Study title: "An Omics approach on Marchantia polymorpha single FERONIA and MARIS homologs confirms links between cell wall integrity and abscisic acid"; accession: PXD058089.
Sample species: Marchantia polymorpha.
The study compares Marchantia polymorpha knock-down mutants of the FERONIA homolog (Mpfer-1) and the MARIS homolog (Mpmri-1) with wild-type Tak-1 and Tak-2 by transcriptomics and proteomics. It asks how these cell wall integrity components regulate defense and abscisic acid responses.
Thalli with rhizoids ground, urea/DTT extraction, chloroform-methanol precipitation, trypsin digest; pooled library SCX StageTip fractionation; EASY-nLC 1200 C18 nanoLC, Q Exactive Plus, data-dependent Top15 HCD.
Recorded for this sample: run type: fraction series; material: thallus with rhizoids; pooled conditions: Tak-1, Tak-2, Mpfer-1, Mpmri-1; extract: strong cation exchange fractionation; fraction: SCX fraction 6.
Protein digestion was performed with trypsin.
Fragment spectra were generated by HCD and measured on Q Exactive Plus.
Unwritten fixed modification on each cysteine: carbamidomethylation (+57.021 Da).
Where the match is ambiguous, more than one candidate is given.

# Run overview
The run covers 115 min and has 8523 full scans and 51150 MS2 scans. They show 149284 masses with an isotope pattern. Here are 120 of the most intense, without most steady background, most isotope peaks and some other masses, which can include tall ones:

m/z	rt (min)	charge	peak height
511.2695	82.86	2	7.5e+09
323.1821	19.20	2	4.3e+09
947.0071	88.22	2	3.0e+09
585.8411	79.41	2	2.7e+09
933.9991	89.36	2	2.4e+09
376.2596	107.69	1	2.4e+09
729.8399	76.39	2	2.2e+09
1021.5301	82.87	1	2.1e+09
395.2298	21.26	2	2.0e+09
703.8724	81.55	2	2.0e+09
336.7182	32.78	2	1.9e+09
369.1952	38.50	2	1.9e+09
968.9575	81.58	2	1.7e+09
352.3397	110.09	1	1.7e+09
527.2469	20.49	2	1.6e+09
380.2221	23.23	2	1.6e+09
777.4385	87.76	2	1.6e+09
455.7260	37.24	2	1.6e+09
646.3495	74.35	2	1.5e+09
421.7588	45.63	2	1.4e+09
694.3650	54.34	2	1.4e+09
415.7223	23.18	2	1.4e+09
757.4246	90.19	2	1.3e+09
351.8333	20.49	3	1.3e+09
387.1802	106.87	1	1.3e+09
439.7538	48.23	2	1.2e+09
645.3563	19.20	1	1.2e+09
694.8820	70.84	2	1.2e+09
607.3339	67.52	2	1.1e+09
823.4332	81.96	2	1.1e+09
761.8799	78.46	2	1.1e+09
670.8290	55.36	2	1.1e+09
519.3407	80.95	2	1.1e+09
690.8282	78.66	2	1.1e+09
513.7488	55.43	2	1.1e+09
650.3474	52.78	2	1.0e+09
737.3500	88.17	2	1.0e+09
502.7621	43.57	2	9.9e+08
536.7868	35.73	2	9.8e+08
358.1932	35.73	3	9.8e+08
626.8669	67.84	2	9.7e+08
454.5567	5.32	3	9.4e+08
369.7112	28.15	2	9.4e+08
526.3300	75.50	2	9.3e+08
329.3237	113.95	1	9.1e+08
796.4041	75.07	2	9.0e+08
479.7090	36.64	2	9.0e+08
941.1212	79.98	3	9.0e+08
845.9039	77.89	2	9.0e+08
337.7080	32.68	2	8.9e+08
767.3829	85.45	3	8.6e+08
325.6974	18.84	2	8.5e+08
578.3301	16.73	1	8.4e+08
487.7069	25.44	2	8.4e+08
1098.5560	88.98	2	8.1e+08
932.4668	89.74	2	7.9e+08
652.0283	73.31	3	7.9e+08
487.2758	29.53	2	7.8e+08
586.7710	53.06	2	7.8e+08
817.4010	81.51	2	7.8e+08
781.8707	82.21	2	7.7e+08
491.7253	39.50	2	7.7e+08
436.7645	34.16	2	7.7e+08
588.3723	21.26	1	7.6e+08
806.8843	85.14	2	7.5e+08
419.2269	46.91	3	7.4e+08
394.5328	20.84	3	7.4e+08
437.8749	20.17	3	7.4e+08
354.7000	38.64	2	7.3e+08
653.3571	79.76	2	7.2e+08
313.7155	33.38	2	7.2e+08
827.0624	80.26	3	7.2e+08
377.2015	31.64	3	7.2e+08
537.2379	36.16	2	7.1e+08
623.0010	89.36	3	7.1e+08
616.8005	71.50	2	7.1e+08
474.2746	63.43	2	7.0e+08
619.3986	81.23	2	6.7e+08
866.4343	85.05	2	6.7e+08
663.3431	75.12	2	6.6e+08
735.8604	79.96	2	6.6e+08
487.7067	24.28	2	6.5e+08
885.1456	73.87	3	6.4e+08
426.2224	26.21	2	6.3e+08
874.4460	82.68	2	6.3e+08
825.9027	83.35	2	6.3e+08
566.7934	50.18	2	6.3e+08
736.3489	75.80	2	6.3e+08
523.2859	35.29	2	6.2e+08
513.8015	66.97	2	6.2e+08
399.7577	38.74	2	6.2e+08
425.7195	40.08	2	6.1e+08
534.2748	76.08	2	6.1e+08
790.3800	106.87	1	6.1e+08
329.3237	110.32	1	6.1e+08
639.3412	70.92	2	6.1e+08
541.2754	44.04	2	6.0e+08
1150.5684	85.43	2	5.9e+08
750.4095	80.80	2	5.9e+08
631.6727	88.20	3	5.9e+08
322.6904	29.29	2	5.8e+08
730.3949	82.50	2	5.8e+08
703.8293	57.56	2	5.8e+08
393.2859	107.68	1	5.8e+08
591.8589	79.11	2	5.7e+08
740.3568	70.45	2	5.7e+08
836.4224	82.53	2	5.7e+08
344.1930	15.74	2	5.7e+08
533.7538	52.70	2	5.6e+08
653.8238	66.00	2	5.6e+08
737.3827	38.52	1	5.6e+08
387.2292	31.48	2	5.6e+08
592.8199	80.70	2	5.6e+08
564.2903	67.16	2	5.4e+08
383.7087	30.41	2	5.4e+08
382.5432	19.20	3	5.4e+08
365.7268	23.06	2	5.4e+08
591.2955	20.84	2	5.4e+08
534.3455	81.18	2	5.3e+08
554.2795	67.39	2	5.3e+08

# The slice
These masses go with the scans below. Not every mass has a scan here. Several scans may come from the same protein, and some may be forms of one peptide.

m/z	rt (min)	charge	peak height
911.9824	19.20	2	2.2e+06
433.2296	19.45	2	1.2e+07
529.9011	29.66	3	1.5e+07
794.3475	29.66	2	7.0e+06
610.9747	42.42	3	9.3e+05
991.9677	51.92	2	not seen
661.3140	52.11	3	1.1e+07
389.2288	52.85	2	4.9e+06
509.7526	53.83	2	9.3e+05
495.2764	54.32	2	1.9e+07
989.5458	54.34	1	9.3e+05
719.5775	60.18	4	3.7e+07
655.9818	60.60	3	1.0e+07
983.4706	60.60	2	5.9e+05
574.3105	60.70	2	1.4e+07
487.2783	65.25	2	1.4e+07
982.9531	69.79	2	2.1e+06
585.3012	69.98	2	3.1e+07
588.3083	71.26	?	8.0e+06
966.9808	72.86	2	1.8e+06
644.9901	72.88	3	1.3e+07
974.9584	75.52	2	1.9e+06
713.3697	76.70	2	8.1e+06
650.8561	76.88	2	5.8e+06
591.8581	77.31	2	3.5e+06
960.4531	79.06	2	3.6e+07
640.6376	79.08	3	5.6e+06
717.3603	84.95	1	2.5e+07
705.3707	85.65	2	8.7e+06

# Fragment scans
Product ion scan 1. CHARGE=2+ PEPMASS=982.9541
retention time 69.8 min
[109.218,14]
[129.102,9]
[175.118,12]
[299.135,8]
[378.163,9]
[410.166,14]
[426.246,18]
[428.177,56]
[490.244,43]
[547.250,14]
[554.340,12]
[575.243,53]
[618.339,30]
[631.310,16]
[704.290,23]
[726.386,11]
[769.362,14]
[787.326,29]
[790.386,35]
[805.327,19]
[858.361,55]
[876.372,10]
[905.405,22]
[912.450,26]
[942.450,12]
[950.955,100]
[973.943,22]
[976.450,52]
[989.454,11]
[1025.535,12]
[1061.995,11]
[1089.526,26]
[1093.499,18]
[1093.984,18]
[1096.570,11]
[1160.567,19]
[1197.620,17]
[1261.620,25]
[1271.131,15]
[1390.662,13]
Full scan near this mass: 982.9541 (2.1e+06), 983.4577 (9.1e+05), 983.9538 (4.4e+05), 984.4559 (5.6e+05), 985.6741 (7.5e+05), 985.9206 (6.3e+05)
Peptide matches:
#1 [Gln->pyro-Glu]-QSTQFETAIADGDKPAM[Oxidation]R (prob. 0.99)
Fragment ions: 175.118 (y1), 490.244 (y4), 618.339 (y5), 790.386 (y7), 905.405 (y8), 976.450 (y9), 1089.526 (y10), 1160.567 (y11), 1261.620 (y12), 631.310 (y12^2+), 1390.662 (y13), 769.362 (y14^2+), 428.177 (b4), 575.243 (b5), 704.290 (b6), 805.327 (b7), 876.372 (b8), 989.454 (b9), 426.246 (y4-CH4SO), 554.340 (y5-CH4SO), 726.386 (y7-CH4SO), 912.450 (y9-CH4SO), 1025.535 (y10-CH4SO), 1096.570 (y11-CH4SO), 1197.620 (y12-CH4SO), 410.166 (b4-H2O), 787.326 (b7-H2O), 858.361 (b8-H2O), 547.250 (a5), 950.955 (parent-CH4SO^2+), 973.943 (parent-H2O^2+), 378.163 (internal-FET)

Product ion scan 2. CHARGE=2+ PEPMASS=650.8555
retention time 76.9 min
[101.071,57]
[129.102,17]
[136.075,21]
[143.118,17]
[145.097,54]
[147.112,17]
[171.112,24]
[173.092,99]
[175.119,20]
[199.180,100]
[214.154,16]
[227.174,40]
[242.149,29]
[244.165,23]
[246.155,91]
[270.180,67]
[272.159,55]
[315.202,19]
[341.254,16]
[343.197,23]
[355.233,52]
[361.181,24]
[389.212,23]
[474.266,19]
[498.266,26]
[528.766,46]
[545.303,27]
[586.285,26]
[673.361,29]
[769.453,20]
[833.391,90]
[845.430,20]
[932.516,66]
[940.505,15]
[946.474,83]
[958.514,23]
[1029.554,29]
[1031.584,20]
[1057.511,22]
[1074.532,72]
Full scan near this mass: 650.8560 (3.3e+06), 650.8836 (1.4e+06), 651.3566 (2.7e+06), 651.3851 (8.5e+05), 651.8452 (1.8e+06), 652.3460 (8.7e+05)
Peptide matches:
#1 LIQLCQALDAR (prob. 0.99)
Fragment ions: 175.119 (y1), 246.155 (y2), 361.181 (y3), 474.266 (y4), 545.303 (y5), 673.361 (y6), 833.391 (y7), 946.474 (y8), 1074.532 (y9), 227.174 (b2), 355.233 (b3), 1057.511 (y9-NH3), 528.766 (y9-H2O^2+), 199.180 (a2), 214.154 (internal-IQ-CO), 242.149 (internal-IQ), 101.071 (imm(Q))
Probably co-isolated: VGLVYQINVAPK, 2+, precursor 650.88. Ions: 147.112 (y1), 244.165 (y2), 270.180 (b3), 315.202 (y3), 769.453 (y7), 932.516 (y8), 1031.584 (y9)

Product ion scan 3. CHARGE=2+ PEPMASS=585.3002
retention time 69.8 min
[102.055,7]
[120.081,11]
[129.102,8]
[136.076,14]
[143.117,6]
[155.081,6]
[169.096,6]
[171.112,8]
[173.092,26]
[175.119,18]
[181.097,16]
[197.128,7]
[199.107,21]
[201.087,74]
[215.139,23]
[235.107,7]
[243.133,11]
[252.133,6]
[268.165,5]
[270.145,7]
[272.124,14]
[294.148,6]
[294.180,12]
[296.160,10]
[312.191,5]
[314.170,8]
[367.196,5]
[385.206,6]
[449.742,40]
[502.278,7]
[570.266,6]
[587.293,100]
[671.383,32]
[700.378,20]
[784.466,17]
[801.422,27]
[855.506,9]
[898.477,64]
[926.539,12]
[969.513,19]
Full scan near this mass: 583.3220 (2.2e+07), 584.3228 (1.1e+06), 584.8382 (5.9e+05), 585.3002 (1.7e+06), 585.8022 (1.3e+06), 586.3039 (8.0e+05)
Peptide matches:
#1 AEAPTIPWER (prob. 0.99)
Fragment ions: 175.119 (y1), 587.293 (y4), 700.378 (y5), 801.422 (y6), 898.477 (y7), 449.742 (y7^2+), 969.513 (y8), 201.087 (b2), 272.124 (b3), 570.266 (y4-NH3), 173.092 (a2), 169.096 (internal-AP), 171.112 (internal-PT-CO), 181.097 (internal-PT-H2O), 197.128 (internal-TI-H2O), 199.107 (internal-PT), 215.139 (internal-TI), 252.133 (internal-APT-H2O), 270.145 (internal-APT), 294.180 (internal-PTI-H2O), 312.191 (internal-PTI), 102.055 (imm(E))
Probably co-isolated: ELAALSPAQLR, 2+, precursor 584.84. Ions: 243.133 (b2), 314.170 (b3), 385.206 (b4), 671.383 (y6), 784.466 (y7), 855.506 (y8), 926.539 (y9)

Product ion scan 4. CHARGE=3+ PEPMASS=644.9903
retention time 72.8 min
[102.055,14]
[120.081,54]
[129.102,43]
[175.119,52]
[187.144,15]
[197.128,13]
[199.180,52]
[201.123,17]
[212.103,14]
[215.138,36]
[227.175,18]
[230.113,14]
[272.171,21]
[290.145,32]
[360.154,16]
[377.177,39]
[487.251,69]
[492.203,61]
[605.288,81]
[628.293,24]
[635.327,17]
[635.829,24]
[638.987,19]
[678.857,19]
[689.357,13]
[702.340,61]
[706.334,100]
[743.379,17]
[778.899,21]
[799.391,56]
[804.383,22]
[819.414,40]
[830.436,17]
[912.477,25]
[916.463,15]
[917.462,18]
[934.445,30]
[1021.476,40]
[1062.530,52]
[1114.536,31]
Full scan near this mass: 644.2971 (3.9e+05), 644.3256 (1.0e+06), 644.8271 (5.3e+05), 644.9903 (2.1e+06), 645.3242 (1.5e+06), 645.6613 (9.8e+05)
Peptide matches:
#1 KSDGVPTGGLSDLTLDSDR (prob. 0.99)
Fragment ions: 175.119 (y1), 290.145 (y2), 377.177 (y3), 492.203 (y4), 605.288 (y5), 706.334 (y6), 819.414 (y7), 934.445 (y8), 1021.476 (y9), 487.251 (b5), 799.391 (b9), 912.477 (b10), 1114.536 (b12), 778.899 (b16^2+), 360.154 (y3-NH3), 638.987 (parent-H2O^3+), 187.144 (internal-LT-CO), 197.128 (internal-VP), 201.123 (internal-LS), 215.138 (internal-LT)

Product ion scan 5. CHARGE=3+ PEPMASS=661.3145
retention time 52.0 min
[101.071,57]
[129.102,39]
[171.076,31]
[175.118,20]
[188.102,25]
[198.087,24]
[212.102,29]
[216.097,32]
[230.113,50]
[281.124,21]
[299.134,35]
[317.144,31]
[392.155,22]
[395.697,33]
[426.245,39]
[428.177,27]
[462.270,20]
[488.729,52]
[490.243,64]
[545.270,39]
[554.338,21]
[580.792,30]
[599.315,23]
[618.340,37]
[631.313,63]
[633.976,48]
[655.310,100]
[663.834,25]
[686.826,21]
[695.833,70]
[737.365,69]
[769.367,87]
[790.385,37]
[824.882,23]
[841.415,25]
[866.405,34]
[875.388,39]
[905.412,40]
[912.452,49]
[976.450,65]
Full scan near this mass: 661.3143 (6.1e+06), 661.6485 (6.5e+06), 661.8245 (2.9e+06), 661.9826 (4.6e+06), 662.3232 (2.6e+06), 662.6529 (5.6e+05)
Against scan 1, the neutral mass is about 17.03 Da heavier. Recurring here: that scan's y1, y4, y5, y7, y8, y9, y12^2+ and y14^2+.
Peptide matches:
#1 QSTQFETAIADGDKPAM[Oxidation]R (prob. 0.99)
Fragment ions: 175.118 (y1), 490.243 (y4), 618.340 (y5), 790.385 (y7), 395.697 (y7^2+), 905.412 (y8), 976.450 (y9), 488.729 (y9^2+), 545.270 (y10^2+), 580.792 (y11^2+), 631.313 (y12^2+), 695.833 (y13^2+), 769.367 (y14^2+), 216.097 (b2), 317.144 (b3), 426.245 (y4-CH4SO), 554.338 (y5-CH4SO), 841.415 (y8-CH4SO), 912.452 (y9-CH4SO), 599.315 (y12-CH4SO^2+), 663.834 (y13-CH4SO^2+), 686.826 (y13-H2O^2+), 737.365 (y14-CH4SO^2+), 824.882 (y15-NH3^2+), 198.087 (b2-H2O), 299.134 (b3-H2O), 428.177 (b4-NH3), 875.388 (b8-H2O), 101.071 (a1), 188.102 (a2), 655.310 (parent-H2O^3+), 212.102 (internal-TQ-H2O), 230.113 (internal-TQ)

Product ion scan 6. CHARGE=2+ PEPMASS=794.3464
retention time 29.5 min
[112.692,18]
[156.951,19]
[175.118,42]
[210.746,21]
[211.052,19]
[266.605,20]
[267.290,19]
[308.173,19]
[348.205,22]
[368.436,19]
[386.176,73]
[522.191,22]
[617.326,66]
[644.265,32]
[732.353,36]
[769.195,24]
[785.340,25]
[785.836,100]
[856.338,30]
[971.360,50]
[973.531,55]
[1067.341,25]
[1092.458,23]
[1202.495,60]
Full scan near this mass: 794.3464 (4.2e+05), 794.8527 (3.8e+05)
Peptide matches:
#1 RGGDEEPDDEEALR (prob. 0.90)
Fragment ions: 175.118 (y1), 617.326 (y5), 732.353 (y6), 1202.495 (y10), 386.176 (b4), 644.265 (b6), 856.338 (b8), 971.360 (b9), 785.340 (parent-H2O^2+), 785.836 (parent-NH3^2+)

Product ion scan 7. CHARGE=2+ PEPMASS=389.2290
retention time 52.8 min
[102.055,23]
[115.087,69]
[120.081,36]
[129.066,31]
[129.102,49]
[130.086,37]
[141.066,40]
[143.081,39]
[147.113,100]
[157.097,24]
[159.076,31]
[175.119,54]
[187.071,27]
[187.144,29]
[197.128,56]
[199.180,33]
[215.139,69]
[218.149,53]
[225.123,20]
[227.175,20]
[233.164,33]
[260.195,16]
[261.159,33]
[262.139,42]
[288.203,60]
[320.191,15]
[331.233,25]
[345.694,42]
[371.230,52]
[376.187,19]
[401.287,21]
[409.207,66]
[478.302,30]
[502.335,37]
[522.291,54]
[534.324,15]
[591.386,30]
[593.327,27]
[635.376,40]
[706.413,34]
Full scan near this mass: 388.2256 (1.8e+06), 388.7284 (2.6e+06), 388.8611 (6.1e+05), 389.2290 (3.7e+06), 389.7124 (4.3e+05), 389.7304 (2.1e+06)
Peptide matches:
#1 AALIFDK (prob. 0.98)
Fragment ions: 147.113 (y1), 262.139 (y2), 409.207 (y3), 522.291 (y4), 635.376 (y5), 706.413 (y6), 143.081 (b2), 129.102 (y1-H2O), 130.086 (y1-NH3), 115.087 (a2), 376.187 (internal-IFD), 120.081 (imm(F))

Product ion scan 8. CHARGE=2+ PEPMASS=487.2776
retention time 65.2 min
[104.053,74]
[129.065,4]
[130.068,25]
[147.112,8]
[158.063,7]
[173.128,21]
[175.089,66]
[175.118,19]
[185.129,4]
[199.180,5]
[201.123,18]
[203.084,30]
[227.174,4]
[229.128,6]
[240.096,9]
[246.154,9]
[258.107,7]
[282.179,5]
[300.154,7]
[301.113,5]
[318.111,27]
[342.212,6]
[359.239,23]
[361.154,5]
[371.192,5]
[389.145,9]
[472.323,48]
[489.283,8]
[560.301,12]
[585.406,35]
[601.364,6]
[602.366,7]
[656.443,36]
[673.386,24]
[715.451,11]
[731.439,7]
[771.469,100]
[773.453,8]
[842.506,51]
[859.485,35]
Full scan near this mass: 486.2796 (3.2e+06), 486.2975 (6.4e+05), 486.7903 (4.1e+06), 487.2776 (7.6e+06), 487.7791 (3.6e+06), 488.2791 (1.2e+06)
Peptide matches:
#1 MADALIIAR (prob. 0.99)
Fragment ions: 175.118 (y1), 246.154 (y2), 359.239 (y3), 472.323 (y4), 585.406 (y5), 656.443 (y6), 771.469 (y7), 842.506 (y8), 203.084 (b2), 318.111 (b3), 389.145 (b4), 229.128 (y2-NH3), 342.212 (y3-NH3), 175.089 (a2), 361.154 (a4), 185.129 (internal-AL), 199.180 (internal-LI-CO), 227.174 (internal-LI), 258.107 (internal-ADA), 300.154 (internal-DAL), 371.192 (internal-ADAL), 104.053 (imm(M))

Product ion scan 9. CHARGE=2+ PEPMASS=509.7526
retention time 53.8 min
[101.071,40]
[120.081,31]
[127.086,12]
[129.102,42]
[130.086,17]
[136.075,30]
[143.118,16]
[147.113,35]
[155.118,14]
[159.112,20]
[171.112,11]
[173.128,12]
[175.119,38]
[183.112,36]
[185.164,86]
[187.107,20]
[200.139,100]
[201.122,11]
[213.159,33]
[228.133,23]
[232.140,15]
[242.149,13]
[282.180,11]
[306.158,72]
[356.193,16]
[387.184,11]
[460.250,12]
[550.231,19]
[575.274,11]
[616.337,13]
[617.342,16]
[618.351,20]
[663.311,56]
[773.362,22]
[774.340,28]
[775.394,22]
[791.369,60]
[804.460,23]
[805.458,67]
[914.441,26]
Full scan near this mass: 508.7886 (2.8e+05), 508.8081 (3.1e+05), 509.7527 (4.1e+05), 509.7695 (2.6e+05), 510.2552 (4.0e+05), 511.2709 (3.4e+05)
Peptide matches:
#1 NLQLEDMR (prob. 0.99)
Fragment ions: 175.119 (y1), 306.158 (y2), 550.231 (y4), 663.311 (y5), 791.369 (y6), 228.133 (b2), 356.193 (b3), 773.362 (y6-H2O), 774.340 (y6-NH3), 387.184 (y6-H2O^2+), 200.139 (a2), 101.071 (imm(Q))

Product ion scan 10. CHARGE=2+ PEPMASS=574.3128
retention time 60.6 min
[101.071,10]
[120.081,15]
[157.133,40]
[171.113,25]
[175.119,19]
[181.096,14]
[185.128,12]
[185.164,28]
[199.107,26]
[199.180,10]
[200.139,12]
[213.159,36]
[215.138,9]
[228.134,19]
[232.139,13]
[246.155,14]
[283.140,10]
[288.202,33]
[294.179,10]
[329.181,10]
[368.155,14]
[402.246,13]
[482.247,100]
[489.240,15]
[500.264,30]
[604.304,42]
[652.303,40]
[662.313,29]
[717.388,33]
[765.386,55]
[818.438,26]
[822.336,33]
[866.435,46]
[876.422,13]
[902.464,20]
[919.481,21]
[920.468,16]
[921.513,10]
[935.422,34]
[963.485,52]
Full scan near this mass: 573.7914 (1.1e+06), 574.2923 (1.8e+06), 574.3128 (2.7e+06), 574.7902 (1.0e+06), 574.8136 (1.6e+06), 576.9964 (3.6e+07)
Peptide matches:
#1 ALPTLYNEAR (prob. 0.90)
Fragment ions: 175.119 (y1), 246.155 (y2), 489.240 (y4), 652.303 (y5), 765.386 (y6), 866.435 (y7), 963.485 (y8), 482.247 (y8^2+), 185.128 (b2), 902.464 (b8), 157.133 (a2), 171.113 (internal-PT-CO), 181.096 (internal-PT-H2O), 199.107 (internal-PT), 215.138 (internal-TL)

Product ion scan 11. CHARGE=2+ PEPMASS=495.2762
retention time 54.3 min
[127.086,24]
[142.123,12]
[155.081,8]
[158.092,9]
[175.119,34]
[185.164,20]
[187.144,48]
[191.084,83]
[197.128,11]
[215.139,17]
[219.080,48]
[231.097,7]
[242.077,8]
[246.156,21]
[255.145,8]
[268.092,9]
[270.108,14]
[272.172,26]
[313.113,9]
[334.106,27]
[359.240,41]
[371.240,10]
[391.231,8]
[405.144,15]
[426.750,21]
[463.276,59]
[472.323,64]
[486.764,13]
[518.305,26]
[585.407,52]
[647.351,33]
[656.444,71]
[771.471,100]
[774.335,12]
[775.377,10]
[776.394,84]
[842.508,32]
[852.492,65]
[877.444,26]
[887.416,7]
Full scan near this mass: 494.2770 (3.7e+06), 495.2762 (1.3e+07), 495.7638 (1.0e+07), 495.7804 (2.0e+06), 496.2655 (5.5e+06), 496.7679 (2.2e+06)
Against scan 8, the neutral mass is about 16.00 Da heavier. Shared peaks include scan 8's y1, y2, y3, y4, y5, y6, y7 and y8. Moved by the same mass: scan 8's b2 to 219.080, b3 to 334.106, b4 to 405.144.
Peptide matches:
#1 M[Oxidation]ADALIIAR (prob. 0.99)
Fragment ions: 175.119 (y1), 246.156 (y2), 359.240 (y3), 472.323 (y4), 585.407 (y5), 656.444 (y6), 771.471 (y7), 842.508 (y8), 219.080 (b2), 334.106 (b3), 405.144 (b4), 158.092 (y1-NH3), 155.081 (b2-CH4SO), 270.108 (b3-CH4SO), 191.084 (a2), 463.276 (parent-CH4SO^2+), 486.764 (parent-NH3^2+)
Probably co-isolated: LTEEFVPR, 2+, precursor 495.76. Ions: 215.139 (b2), 272.172 (y2), 371.240 (y3), 518.305 (y4), 647.351 (y5), 776.394 (y6), 877.444 (y7)

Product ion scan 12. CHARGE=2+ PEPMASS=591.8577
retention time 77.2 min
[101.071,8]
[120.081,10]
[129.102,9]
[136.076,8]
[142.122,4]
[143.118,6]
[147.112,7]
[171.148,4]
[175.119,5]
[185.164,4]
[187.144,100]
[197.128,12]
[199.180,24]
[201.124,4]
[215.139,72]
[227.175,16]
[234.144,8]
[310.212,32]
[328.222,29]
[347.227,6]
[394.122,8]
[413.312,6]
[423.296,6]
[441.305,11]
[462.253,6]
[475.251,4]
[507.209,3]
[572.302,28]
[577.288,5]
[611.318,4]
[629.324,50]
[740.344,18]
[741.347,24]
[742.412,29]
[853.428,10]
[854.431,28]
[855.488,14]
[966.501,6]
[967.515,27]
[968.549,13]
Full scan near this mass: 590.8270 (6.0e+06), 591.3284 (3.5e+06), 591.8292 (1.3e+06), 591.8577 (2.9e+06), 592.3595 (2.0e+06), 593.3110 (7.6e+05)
Peptide matches:
#1 ITLLLGPPSSGK (prob. 0.99)
Fragment ions: 147.112 (y1), 475.251 (y5), 572.302 (y6), 629.324 (y7), 742.412 (y8), 855.488 (y9), 215.139 (b2), 328.222 (b3), 441.305 (b4), 129.102 (y1-H2O), 611.318 (y7-H2O), 197.128 (b2-H2O), 310.212 (b3-H2O), 423.296 (b4-H2O), 187.144 (a2), 413.312 (a4), 199.180 (internal-LL-CO), 227.175 (internal-LL)

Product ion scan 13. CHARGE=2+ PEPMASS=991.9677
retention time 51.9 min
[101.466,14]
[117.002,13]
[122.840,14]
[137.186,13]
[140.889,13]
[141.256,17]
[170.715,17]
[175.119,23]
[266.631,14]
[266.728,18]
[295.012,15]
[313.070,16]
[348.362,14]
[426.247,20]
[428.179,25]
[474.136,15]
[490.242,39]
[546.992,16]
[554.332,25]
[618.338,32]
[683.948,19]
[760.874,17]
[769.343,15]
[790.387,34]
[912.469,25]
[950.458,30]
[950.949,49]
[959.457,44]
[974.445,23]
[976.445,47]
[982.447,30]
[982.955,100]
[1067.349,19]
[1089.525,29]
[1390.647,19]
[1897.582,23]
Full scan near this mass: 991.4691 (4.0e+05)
Peptide matches:
#1 QSTQFETAIADGDKPAM[Oxidation]R with an M+1 precursor (prob. 0.85)
#2 none of these (prob. 0.15)
Fragment ions: 175.119 (y1), 490.242 (y4), 618.338 (y5), 790.387 (y7), 976.445 (y9), 1089.525 (y10), 1390.647 (y13), 426.247 (y4-CH4SO), 428.179 (b4-NH3), 982.447 (parent-H2O^2+), 982.955 (parent-NH3^2+)

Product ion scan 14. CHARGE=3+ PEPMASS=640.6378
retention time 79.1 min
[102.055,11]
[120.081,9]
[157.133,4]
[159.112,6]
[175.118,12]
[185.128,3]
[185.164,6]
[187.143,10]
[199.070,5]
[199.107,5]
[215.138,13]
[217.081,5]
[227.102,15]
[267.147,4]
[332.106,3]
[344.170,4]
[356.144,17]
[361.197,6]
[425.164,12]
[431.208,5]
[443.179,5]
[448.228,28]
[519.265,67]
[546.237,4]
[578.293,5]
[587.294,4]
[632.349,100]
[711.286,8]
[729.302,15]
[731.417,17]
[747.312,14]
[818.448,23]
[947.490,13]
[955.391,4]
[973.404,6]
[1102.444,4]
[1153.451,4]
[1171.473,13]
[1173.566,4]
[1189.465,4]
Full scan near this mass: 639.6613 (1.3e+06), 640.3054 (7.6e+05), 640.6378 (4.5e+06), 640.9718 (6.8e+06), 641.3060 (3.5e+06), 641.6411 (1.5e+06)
Peptide matches:
#1 LTSEDGGSPEESVIASWR (prob. 0.99)
Fragment ions: 175.118 (y1), 361.197 (y2), 448.228 (y3), 519.265 (y4), 632.349 (y5), 731.417 (y6), 818.448 (y7), 947.490 (y8), 587.294 (y10^2+), 215.138 (b2), 431.208 (b4), 546.237 (b5), 747.312 (b8), 973.404 (b10), 1102.444 (b11), 344.170 (y2-NH3), 578.293 (y10-H2O^2+), 729.302 (b8-H2O), 955.391 (b10-H2O), 1171.473 (b12-H2O), 187.143 (a2), 157.133 (internal-IA-CO), 185.128 (internal-IA), 199.070 (internal-SE-H2O), 199.107 (internal-PE-CO), 217.081 (internal-SE), 227.102 (internal-PE), 332.106 (internal-SED), 356.144 (internal-PEE), 102.055 (imm(E))

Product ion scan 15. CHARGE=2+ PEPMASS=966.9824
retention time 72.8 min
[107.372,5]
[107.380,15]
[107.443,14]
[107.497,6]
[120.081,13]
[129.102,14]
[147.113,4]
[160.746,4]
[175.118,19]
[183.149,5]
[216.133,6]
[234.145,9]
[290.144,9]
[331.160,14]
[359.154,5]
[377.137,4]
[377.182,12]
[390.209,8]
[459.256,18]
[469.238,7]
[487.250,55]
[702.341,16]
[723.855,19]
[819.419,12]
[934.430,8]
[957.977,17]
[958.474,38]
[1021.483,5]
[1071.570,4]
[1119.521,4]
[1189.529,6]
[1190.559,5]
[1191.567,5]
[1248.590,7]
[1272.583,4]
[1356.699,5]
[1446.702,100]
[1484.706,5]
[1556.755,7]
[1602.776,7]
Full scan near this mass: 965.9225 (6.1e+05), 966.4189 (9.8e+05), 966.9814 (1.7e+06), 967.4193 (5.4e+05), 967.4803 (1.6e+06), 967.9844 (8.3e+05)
The same neutral mass as scan 4, at another charge and at about the same time. The peaks in common include that scan's b5, y1, y2, y3, y7, y8 and y9.
Peptide matches:
#1 KSDGVPTGGLSDLTLDSDR (prob. 0.99)
Fragment ions: 175.118 (y1), 290.144 (y2), 377.182 (y3), 819.419 (y7), 934.430 (y8), 1021.483 (y9), 1191.567 (y11), 1248.590 (y12), 1446.702 (y14), 723.855 (y14^2+), 1602.776 (y16), 216.133 (b2), 331.160 (b3), 487.250 (b5), 1556.755 (b16), 469.238 (b5-H2O), 459.256 (a5), 957.977 (parent-H2O^2+), 958.474 (parent-NH3^2+), 359.154 (internal-SDGV)

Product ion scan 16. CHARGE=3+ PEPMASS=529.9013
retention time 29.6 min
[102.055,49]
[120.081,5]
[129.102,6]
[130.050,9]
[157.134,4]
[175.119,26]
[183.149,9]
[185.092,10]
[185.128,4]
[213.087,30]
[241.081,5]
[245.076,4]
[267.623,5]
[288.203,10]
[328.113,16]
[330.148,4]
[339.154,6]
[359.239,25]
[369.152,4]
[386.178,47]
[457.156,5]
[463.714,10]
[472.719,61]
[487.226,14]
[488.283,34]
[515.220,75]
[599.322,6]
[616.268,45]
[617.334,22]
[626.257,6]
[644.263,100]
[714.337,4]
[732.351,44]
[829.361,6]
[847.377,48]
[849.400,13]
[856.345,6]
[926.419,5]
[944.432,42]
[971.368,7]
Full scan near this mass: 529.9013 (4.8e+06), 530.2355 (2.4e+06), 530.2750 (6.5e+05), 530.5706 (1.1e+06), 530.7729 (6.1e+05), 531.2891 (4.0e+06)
Same neutral mass as scan 6, in a different charge state and at about the same time. Shared peaks include scan 6's b4, b6, b8, b9, y1 and y6.
Peptide matches:
#1 RGGDEEPDDEEALR (prob. 0.99)
Fragment ions: 175.119 (y1), 288.203 (y2), 359.239 (y3), 488.283 (y4), 732.351 (y6), 847.377 (y7), 944.432 (y8), 472.719 (y8^2+), 386.178 (b4), 515.220 (b5), 644.263 (b6), 856.345 (b8), 971.368 (b9), 714.337 (y6-H2O), 829.361 (y7-H2O), 926.419 (y8-H2O), 463.714 (y8-H2O^2+), 369.152 (b4-NH3), 626.257 (b6-H2O), 487.226 (a5), 616.268 (a6), 157.134 (internal-AL-CO), 185.092 (internal-PD-CO), 185.128 (internal-AL), 213.087 (internal-PD), 245.076 (internal-DE), 328.113 (internal-PDD), 457.156 (internal-EPDD), 102.055 (imm(E))

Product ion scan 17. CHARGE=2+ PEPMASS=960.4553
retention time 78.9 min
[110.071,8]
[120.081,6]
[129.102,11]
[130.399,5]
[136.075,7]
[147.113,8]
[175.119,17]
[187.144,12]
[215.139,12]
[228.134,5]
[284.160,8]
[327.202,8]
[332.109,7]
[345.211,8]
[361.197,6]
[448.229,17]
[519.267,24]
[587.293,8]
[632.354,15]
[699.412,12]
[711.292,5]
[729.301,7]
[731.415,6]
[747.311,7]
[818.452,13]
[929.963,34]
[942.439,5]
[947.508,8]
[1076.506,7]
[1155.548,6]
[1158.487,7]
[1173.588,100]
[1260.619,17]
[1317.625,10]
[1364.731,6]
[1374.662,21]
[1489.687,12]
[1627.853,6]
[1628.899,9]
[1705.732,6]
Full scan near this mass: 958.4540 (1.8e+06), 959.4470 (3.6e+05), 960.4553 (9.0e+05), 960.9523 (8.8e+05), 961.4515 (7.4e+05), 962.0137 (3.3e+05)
Same neutral mass as scan 14, in a different charge state and at about the same time. The peaks in common include scan 14's y1, y2, y3, y4, y5, y6, y7 and y10^2+.
Peptide matches:
#1 LTSEDGGSPEESVIASWR (prob. 0.99)
Fragment ions: 175.119 (y1), 361.197 (y2), 448.229 (y3), 519.267 (y4), 632.354 (y5), 731.415 (y6), 818.452 (y7), 1173.588 (y10), 587.293 (y10^2+), 1260.619 (y11), 1317.625 (y12), 1374.662 (y13), 1489.687 (y14), 215.139 (b2), 747.311 (b8), 284.160 (b3-H2O), 729.301 (b8-H2O), 187.144 (a2), 332.109 (internal-SED)

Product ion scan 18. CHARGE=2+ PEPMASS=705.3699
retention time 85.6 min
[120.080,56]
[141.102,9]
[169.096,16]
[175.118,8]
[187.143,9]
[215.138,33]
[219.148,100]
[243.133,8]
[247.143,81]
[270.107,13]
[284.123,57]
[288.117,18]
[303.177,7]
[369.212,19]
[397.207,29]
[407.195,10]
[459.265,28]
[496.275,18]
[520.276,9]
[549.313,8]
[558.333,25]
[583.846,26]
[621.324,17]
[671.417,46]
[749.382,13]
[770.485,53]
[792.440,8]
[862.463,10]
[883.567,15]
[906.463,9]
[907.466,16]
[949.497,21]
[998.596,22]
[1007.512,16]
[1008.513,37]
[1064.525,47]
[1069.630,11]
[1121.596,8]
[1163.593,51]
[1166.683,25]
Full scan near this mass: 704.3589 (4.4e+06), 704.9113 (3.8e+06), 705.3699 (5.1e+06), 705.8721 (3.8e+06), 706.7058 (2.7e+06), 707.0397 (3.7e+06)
Peptide matches:
#1 VFVDSLQTLMEK (prob. 0.99)
Fragment ions: 407.195 (y3), 520.276 (y4), 621.324 (y5), 749.382 (y6), 862.463 (y7), 949.497 (y8), 1064.525 (y9), 1163.593 (y10), 247.143 (b2), 219.148 (a2), 187.143 (internal-TL-CO), 215.138 (internal-TL), 120.080 (imm(F))

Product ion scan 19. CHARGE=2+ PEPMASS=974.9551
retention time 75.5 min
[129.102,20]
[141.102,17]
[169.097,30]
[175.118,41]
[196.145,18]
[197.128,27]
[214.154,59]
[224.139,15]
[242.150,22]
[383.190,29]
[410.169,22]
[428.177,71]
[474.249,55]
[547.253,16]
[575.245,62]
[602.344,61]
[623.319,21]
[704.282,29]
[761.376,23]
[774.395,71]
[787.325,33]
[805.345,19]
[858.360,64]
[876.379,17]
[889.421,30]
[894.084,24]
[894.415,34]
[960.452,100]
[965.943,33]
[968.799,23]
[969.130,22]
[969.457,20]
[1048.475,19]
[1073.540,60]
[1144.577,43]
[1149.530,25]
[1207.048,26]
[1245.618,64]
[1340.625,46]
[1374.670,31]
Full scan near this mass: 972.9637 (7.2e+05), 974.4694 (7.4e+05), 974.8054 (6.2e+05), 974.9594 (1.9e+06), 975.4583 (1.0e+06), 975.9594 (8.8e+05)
Against scan 1, the neutral mass is about 16.00 Da lighter. Shared peaks include that scan's b4, b5, b6, b7, b8 and y1. Shifted by that mass: scan 1's y4 to 474.249, y5 to 602.344, y7 to 774.395, y8 to 889.421, y9 to 960.452.
Peptide matches:
#1 [Gln->pyro-Glu]-QSTQFETAIADGDKPAMR (prob. 0.99)
Fragment ions: 175.118 (y1), 474.249 (y4), 602.344 (y5), 774.395 (y7), 889.421 (y8), 960.452 (y9), 1073.540 (y10), 1144.577 (y11), 1245.618 (y12), 623.319 (y12^2+), 1374.670 (y13), 761.376 (y14^2+), 428.177 (b4), 575.245 (b5), 704.282 (b6), 805.345 (b7), 876.379 (b8), 410.169 (b4-H2O), 787.325 (b7-H2O), 858.360 (b8-H2O), 547.253 (a5), 965.943 (parent-H2O^2+), 141.102 (internal-PA-CO), 169.097 (internal-PA)

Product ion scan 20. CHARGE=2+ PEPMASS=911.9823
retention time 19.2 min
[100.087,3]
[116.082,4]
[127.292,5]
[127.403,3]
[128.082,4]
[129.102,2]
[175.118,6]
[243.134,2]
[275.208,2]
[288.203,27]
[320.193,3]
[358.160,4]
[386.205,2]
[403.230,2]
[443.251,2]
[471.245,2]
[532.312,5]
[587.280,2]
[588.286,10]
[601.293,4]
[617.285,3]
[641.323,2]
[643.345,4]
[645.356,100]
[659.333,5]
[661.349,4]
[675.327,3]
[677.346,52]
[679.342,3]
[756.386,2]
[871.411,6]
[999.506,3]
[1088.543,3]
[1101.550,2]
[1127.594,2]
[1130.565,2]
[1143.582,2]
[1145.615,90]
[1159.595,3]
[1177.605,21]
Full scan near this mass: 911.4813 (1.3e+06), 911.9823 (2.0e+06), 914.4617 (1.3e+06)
Peptide matches: unidentified

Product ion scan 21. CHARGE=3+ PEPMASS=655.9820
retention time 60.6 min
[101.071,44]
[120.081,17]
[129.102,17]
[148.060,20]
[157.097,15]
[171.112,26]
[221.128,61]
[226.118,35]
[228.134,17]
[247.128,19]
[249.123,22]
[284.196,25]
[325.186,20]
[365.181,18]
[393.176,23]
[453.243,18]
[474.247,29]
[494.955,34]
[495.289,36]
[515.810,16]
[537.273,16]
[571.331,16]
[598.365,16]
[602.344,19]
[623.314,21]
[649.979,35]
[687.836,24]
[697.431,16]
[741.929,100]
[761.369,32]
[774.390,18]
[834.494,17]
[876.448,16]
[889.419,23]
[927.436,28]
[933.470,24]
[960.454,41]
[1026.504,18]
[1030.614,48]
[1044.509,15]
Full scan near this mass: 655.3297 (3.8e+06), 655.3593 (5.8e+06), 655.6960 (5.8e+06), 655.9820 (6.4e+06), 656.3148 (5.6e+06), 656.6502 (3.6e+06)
Compared with scan 5, this peptide measures about 16.00 Da lighter. Shifted by that mass: scan 5's y4 to 474.247, y5 to 602.344, y7 to 774.390, y8 to 889.419, y9 to 960.454.
Peptide matches:
#1 QSTQFETAIADGDKPAMR (prob. 0.99)
Fragment ions: 474.247 (y4), 602.344 (y5), 774.390 (y7), 889.419 (y8), 960.454 (y9), 537.273 (y10^2+), 623.314 (y12^2+), 687.836 (y13^2+), 761.369 (y14^2+), 101.071 (a1), 649.979 (parent-H2O^3+), 120.081 (imm(F))
Probably co-isolated: EPSPAPQVQPVHVVQPVR, 3+, precursor 655.36. Ions: 598.365 (y5), 697.431 (y6), 834.494 (y7), 1030.614 (y9)

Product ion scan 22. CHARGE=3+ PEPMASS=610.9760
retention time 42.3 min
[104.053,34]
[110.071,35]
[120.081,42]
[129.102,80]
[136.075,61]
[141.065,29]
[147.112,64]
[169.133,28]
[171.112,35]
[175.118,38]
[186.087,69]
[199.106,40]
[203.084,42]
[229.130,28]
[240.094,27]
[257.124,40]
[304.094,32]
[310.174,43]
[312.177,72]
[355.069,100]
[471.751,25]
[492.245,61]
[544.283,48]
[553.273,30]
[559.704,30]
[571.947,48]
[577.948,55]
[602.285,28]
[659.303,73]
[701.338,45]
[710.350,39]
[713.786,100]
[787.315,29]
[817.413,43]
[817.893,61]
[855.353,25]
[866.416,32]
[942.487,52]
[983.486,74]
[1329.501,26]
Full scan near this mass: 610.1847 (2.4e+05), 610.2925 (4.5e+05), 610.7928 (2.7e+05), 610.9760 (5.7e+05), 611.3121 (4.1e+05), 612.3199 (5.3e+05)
Peptide matches:
#1 VPTNPTHTPNLN[Deamidated]NASPR (prob. 0.95)
Fragment ions: 175.118 (y1), 544.283 (y5), 659.303 (y6), 983.486 (y9), 492.245 (y9^2+), 710.350 (y13^2+), 817.893 (y15^2+), 866.416 (y16^2+), 577.948 (y16^3+), 701.338 (b13^2+), 169.133 (a2), 110.071 (imm(H))

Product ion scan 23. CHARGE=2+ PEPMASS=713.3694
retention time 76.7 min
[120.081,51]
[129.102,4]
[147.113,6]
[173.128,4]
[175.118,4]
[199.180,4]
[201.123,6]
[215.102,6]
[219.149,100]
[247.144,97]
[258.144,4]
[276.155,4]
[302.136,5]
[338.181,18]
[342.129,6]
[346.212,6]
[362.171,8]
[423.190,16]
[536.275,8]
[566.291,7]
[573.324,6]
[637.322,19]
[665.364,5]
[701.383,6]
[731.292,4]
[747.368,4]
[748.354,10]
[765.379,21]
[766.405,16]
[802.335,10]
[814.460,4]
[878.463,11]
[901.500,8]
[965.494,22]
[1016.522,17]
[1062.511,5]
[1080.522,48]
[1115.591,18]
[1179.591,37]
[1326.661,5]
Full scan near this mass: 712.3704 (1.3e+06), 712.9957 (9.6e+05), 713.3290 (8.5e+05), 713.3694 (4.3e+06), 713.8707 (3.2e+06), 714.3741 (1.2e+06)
Relative to scan 18, this peptide measures about 16.00 Da heavier. The peaks in common include scan 18's b2. Shifted by that mass: scan 18's y3 to 423.190, y4 to 536.275, y5 to 637.322, y6 to 765.379, y7 to 878.463.
Peptide matches:
#1 VFVDSLQTLM[Oxidation]EK (prob. 0.99)
Fragment ions: 147.113 (y1), 276.155 (y2), 423.190 (y3), 536.275 (y4), 637.322 (y5), 765.379 (y6), 878.463 (y7), 965.494 (y8), 1080.522 (y9), 1179.591 (y10), 1326.661 (y11), 247.144 (b2), 346.212 (b3), 129.102 (y1-H2O), 258.144 (y2-H2O), 573.324 (y5-CH4SO), 701.383 (y6-CH4SO), 747.368 (y6-H2O), 748.354 (y6-NH3), 814.460 (y7-CH4SO), 901.500 (y8-CH4SO), 1016.522 (y9-CH4SO), 1062.511 (y9-H2O), 1115.591 (y10-CH4SO), 219.149 (a2), 173.128 (internal-SL-CO), 201.123 (internal-SL), 215.102 (internal-VD), 302.136 (internal-VDS), 362.171 (internal-FVD), 120.081 (imm(F))

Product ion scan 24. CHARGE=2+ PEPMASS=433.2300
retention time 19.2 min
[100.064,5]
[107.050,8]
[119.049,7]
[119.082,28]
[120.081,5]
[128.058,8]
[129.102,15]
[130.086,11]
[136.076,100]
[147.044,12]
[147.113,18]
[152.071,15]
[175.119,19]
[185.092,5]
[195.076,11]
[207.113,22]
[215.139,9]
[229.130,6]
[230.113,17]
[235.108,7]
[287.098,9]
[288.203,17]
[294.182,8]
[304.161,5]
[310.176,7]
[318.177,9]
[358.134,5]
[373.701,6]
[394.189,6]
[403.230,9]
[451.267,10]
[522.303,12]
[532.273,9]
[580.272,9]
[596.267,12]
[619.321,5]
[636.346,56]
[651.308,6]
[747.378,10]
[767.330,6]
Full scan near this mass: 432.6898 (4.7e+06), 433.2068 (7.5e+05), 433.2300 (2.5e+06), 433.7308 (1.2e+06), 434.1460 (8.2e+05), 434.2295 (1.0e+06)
Peptide matches:
#1 TQNAYIR (prob. 0.99)
Fragment ions: 175.119 (y1), 288.203 (y2), 451.267 (y3), 522.303 (y4), 636.346 (y5), 230.113 (b2), 619.321 (y5-NH3), 747.378 (y6-NH3), 207.113 (internal-AY-CO), 235.108 (internal-AY), 136.076 (imm(Y))

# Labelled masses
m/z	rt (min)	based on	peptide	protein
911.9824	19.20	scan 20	no label	-
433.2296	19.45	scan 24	TQNAYIR	Sec16 Sec23-binding domain-containing protein (A0AAF6BXV6)
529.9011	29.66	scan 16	RGGDEEPDDEEALR	ABC transporter domain-containing protein (A0A176WKS9)
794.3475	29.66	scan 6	RGGDEEPDDEEALR	ABC transporter domain-containing protein (A0A176WKS9)
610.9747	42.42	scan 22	VPTNPTHTPNLN[Deamidated]NASPR	Sec16 Sec23-binding domain-containing protein (A0AAF6BXV6)
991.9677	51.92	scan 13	QSTQFETAIADGDKPAM[Oxidation]R with an M+1 precursor	Sec16 Sec23-binding domain-containing protein (A0AAF6BXV6)
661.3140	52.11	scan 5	QSTQFETAIADGDKPAM[Oxidation]R	Sec16 Sec23-binding domain-containing protein (A0AAF6BXV6)
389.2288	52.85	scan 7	AALIFDK	ABC transporter domain-containing protein (A0A176WKS9)
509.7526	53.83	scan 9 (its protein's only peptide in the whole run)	NLQLEDMR	Uncharacterized protein (A0A176WKU7) (rests on one peptide)
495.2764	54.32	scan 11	M[Oxidation]ADALIIAR	Sec16 Sec23-binding domain-containing protein (A0AAF6BXV6)
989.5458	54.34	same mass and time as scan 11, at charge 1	M[Oxidation]ADALIIAR	Sec16 Sec23-binding domain-containing protein (A0AAF6BXV6)
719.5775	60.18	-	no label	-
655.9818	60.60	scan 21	QSTQFETAIADGDKPAMR	Sec16 Sec23-binding domain-containing protein (A0AAF6BXV6)
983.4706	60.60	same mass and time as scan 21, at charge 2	QSTQFETAIADGDKPAMR	Sec16 Sec23-binding domain-containing protein (A0AAF6BXV6)
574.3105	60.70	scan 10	ALPTLYNEAR	ABC transporter domain-containing protein (A0A176WKS9)
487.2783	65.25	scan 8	MADALIIAR	Sec16 Sec23-binding domain-containing protein (A0AAF6BXV6)
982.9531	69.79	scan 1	[Gln->pyro-Glu]-QSTQFETAIADGDKPAM[Oxidation]R	Sec16 Sec23-binding domain-containing protein (A0AAF6BXV6)
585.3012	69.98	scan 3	AEAPTIPWER	Sec16 Sec23-binding domain-containing protein (A0AAF6BXV6)
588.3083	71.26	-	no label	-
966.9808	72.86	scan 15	KSDGVPTGGLSDLTLDSDR	Sec16 Sec23-binding domain-containing protein (A0AAF6BXV6)
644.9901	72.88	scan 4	KSDGVPTGGLSDLTLDSDR	Sec16 Sec23-binding domain-containing protein (A0AAF6BXV6)
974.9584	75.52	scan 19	[Gln->pyro-Glu]-QSTQFETAIADGDKPAMR	Sec16 Sec23-binding domain-containing protein (A0AAF6BXV6)
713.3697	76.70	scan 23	VFVDSLQTLM[Oxidation]EK	Sec16 Sec23-binding domain-containing protein (A0AAF6BXV6)
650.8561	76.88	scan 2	LIQLCQALDAR	Sec16 Sec23-binding domain-containing protein (A0AAF6BXV6)
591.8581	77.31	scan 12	ITLLLGPPSSGK	ABC transporter domain-containing protein (A0A176WKS9)
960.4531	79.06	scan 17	LTSEDGGSPEESVIASWR	Sec16 Sec23-binding domain-containing protein (A0AAF6BXV6)
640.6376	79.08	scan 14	LTSEDGGSPEESVIASWR	Sec16 Sec23-binding domain-containing protein (A0AAF6BXV6)
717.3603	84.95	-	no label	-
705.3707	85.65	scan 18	VFVDSLQTLMEK	Sec16 Sec23-binding domain-containing protein (A0AAF6BXV6)

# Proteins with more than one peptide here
- Scans 1, 2, 3, 4, 5, 8, 11, 13, 14, 15, 17, 18, 19, 21, 22, 23 and 24: 9 peptides of Sec16 Sec23-binding domain-containing protein (Mp_7g09730, A0AAF6BXV6). These scans cover residues 104-121, 156-172, 417-434, 540-558, 606-614, 624-630, 725-736, 807-816 and 1116-1126 of its 1165 residues.
- Scans 6, 7, 10, 12 and 16: 4 peptides of ABC transporter domain-containing protein (AXG93_673s1320, A0A176WKS9). These scans cover residues 52-65, 163-172, 207-218 and 517-523 of its 1498 residues.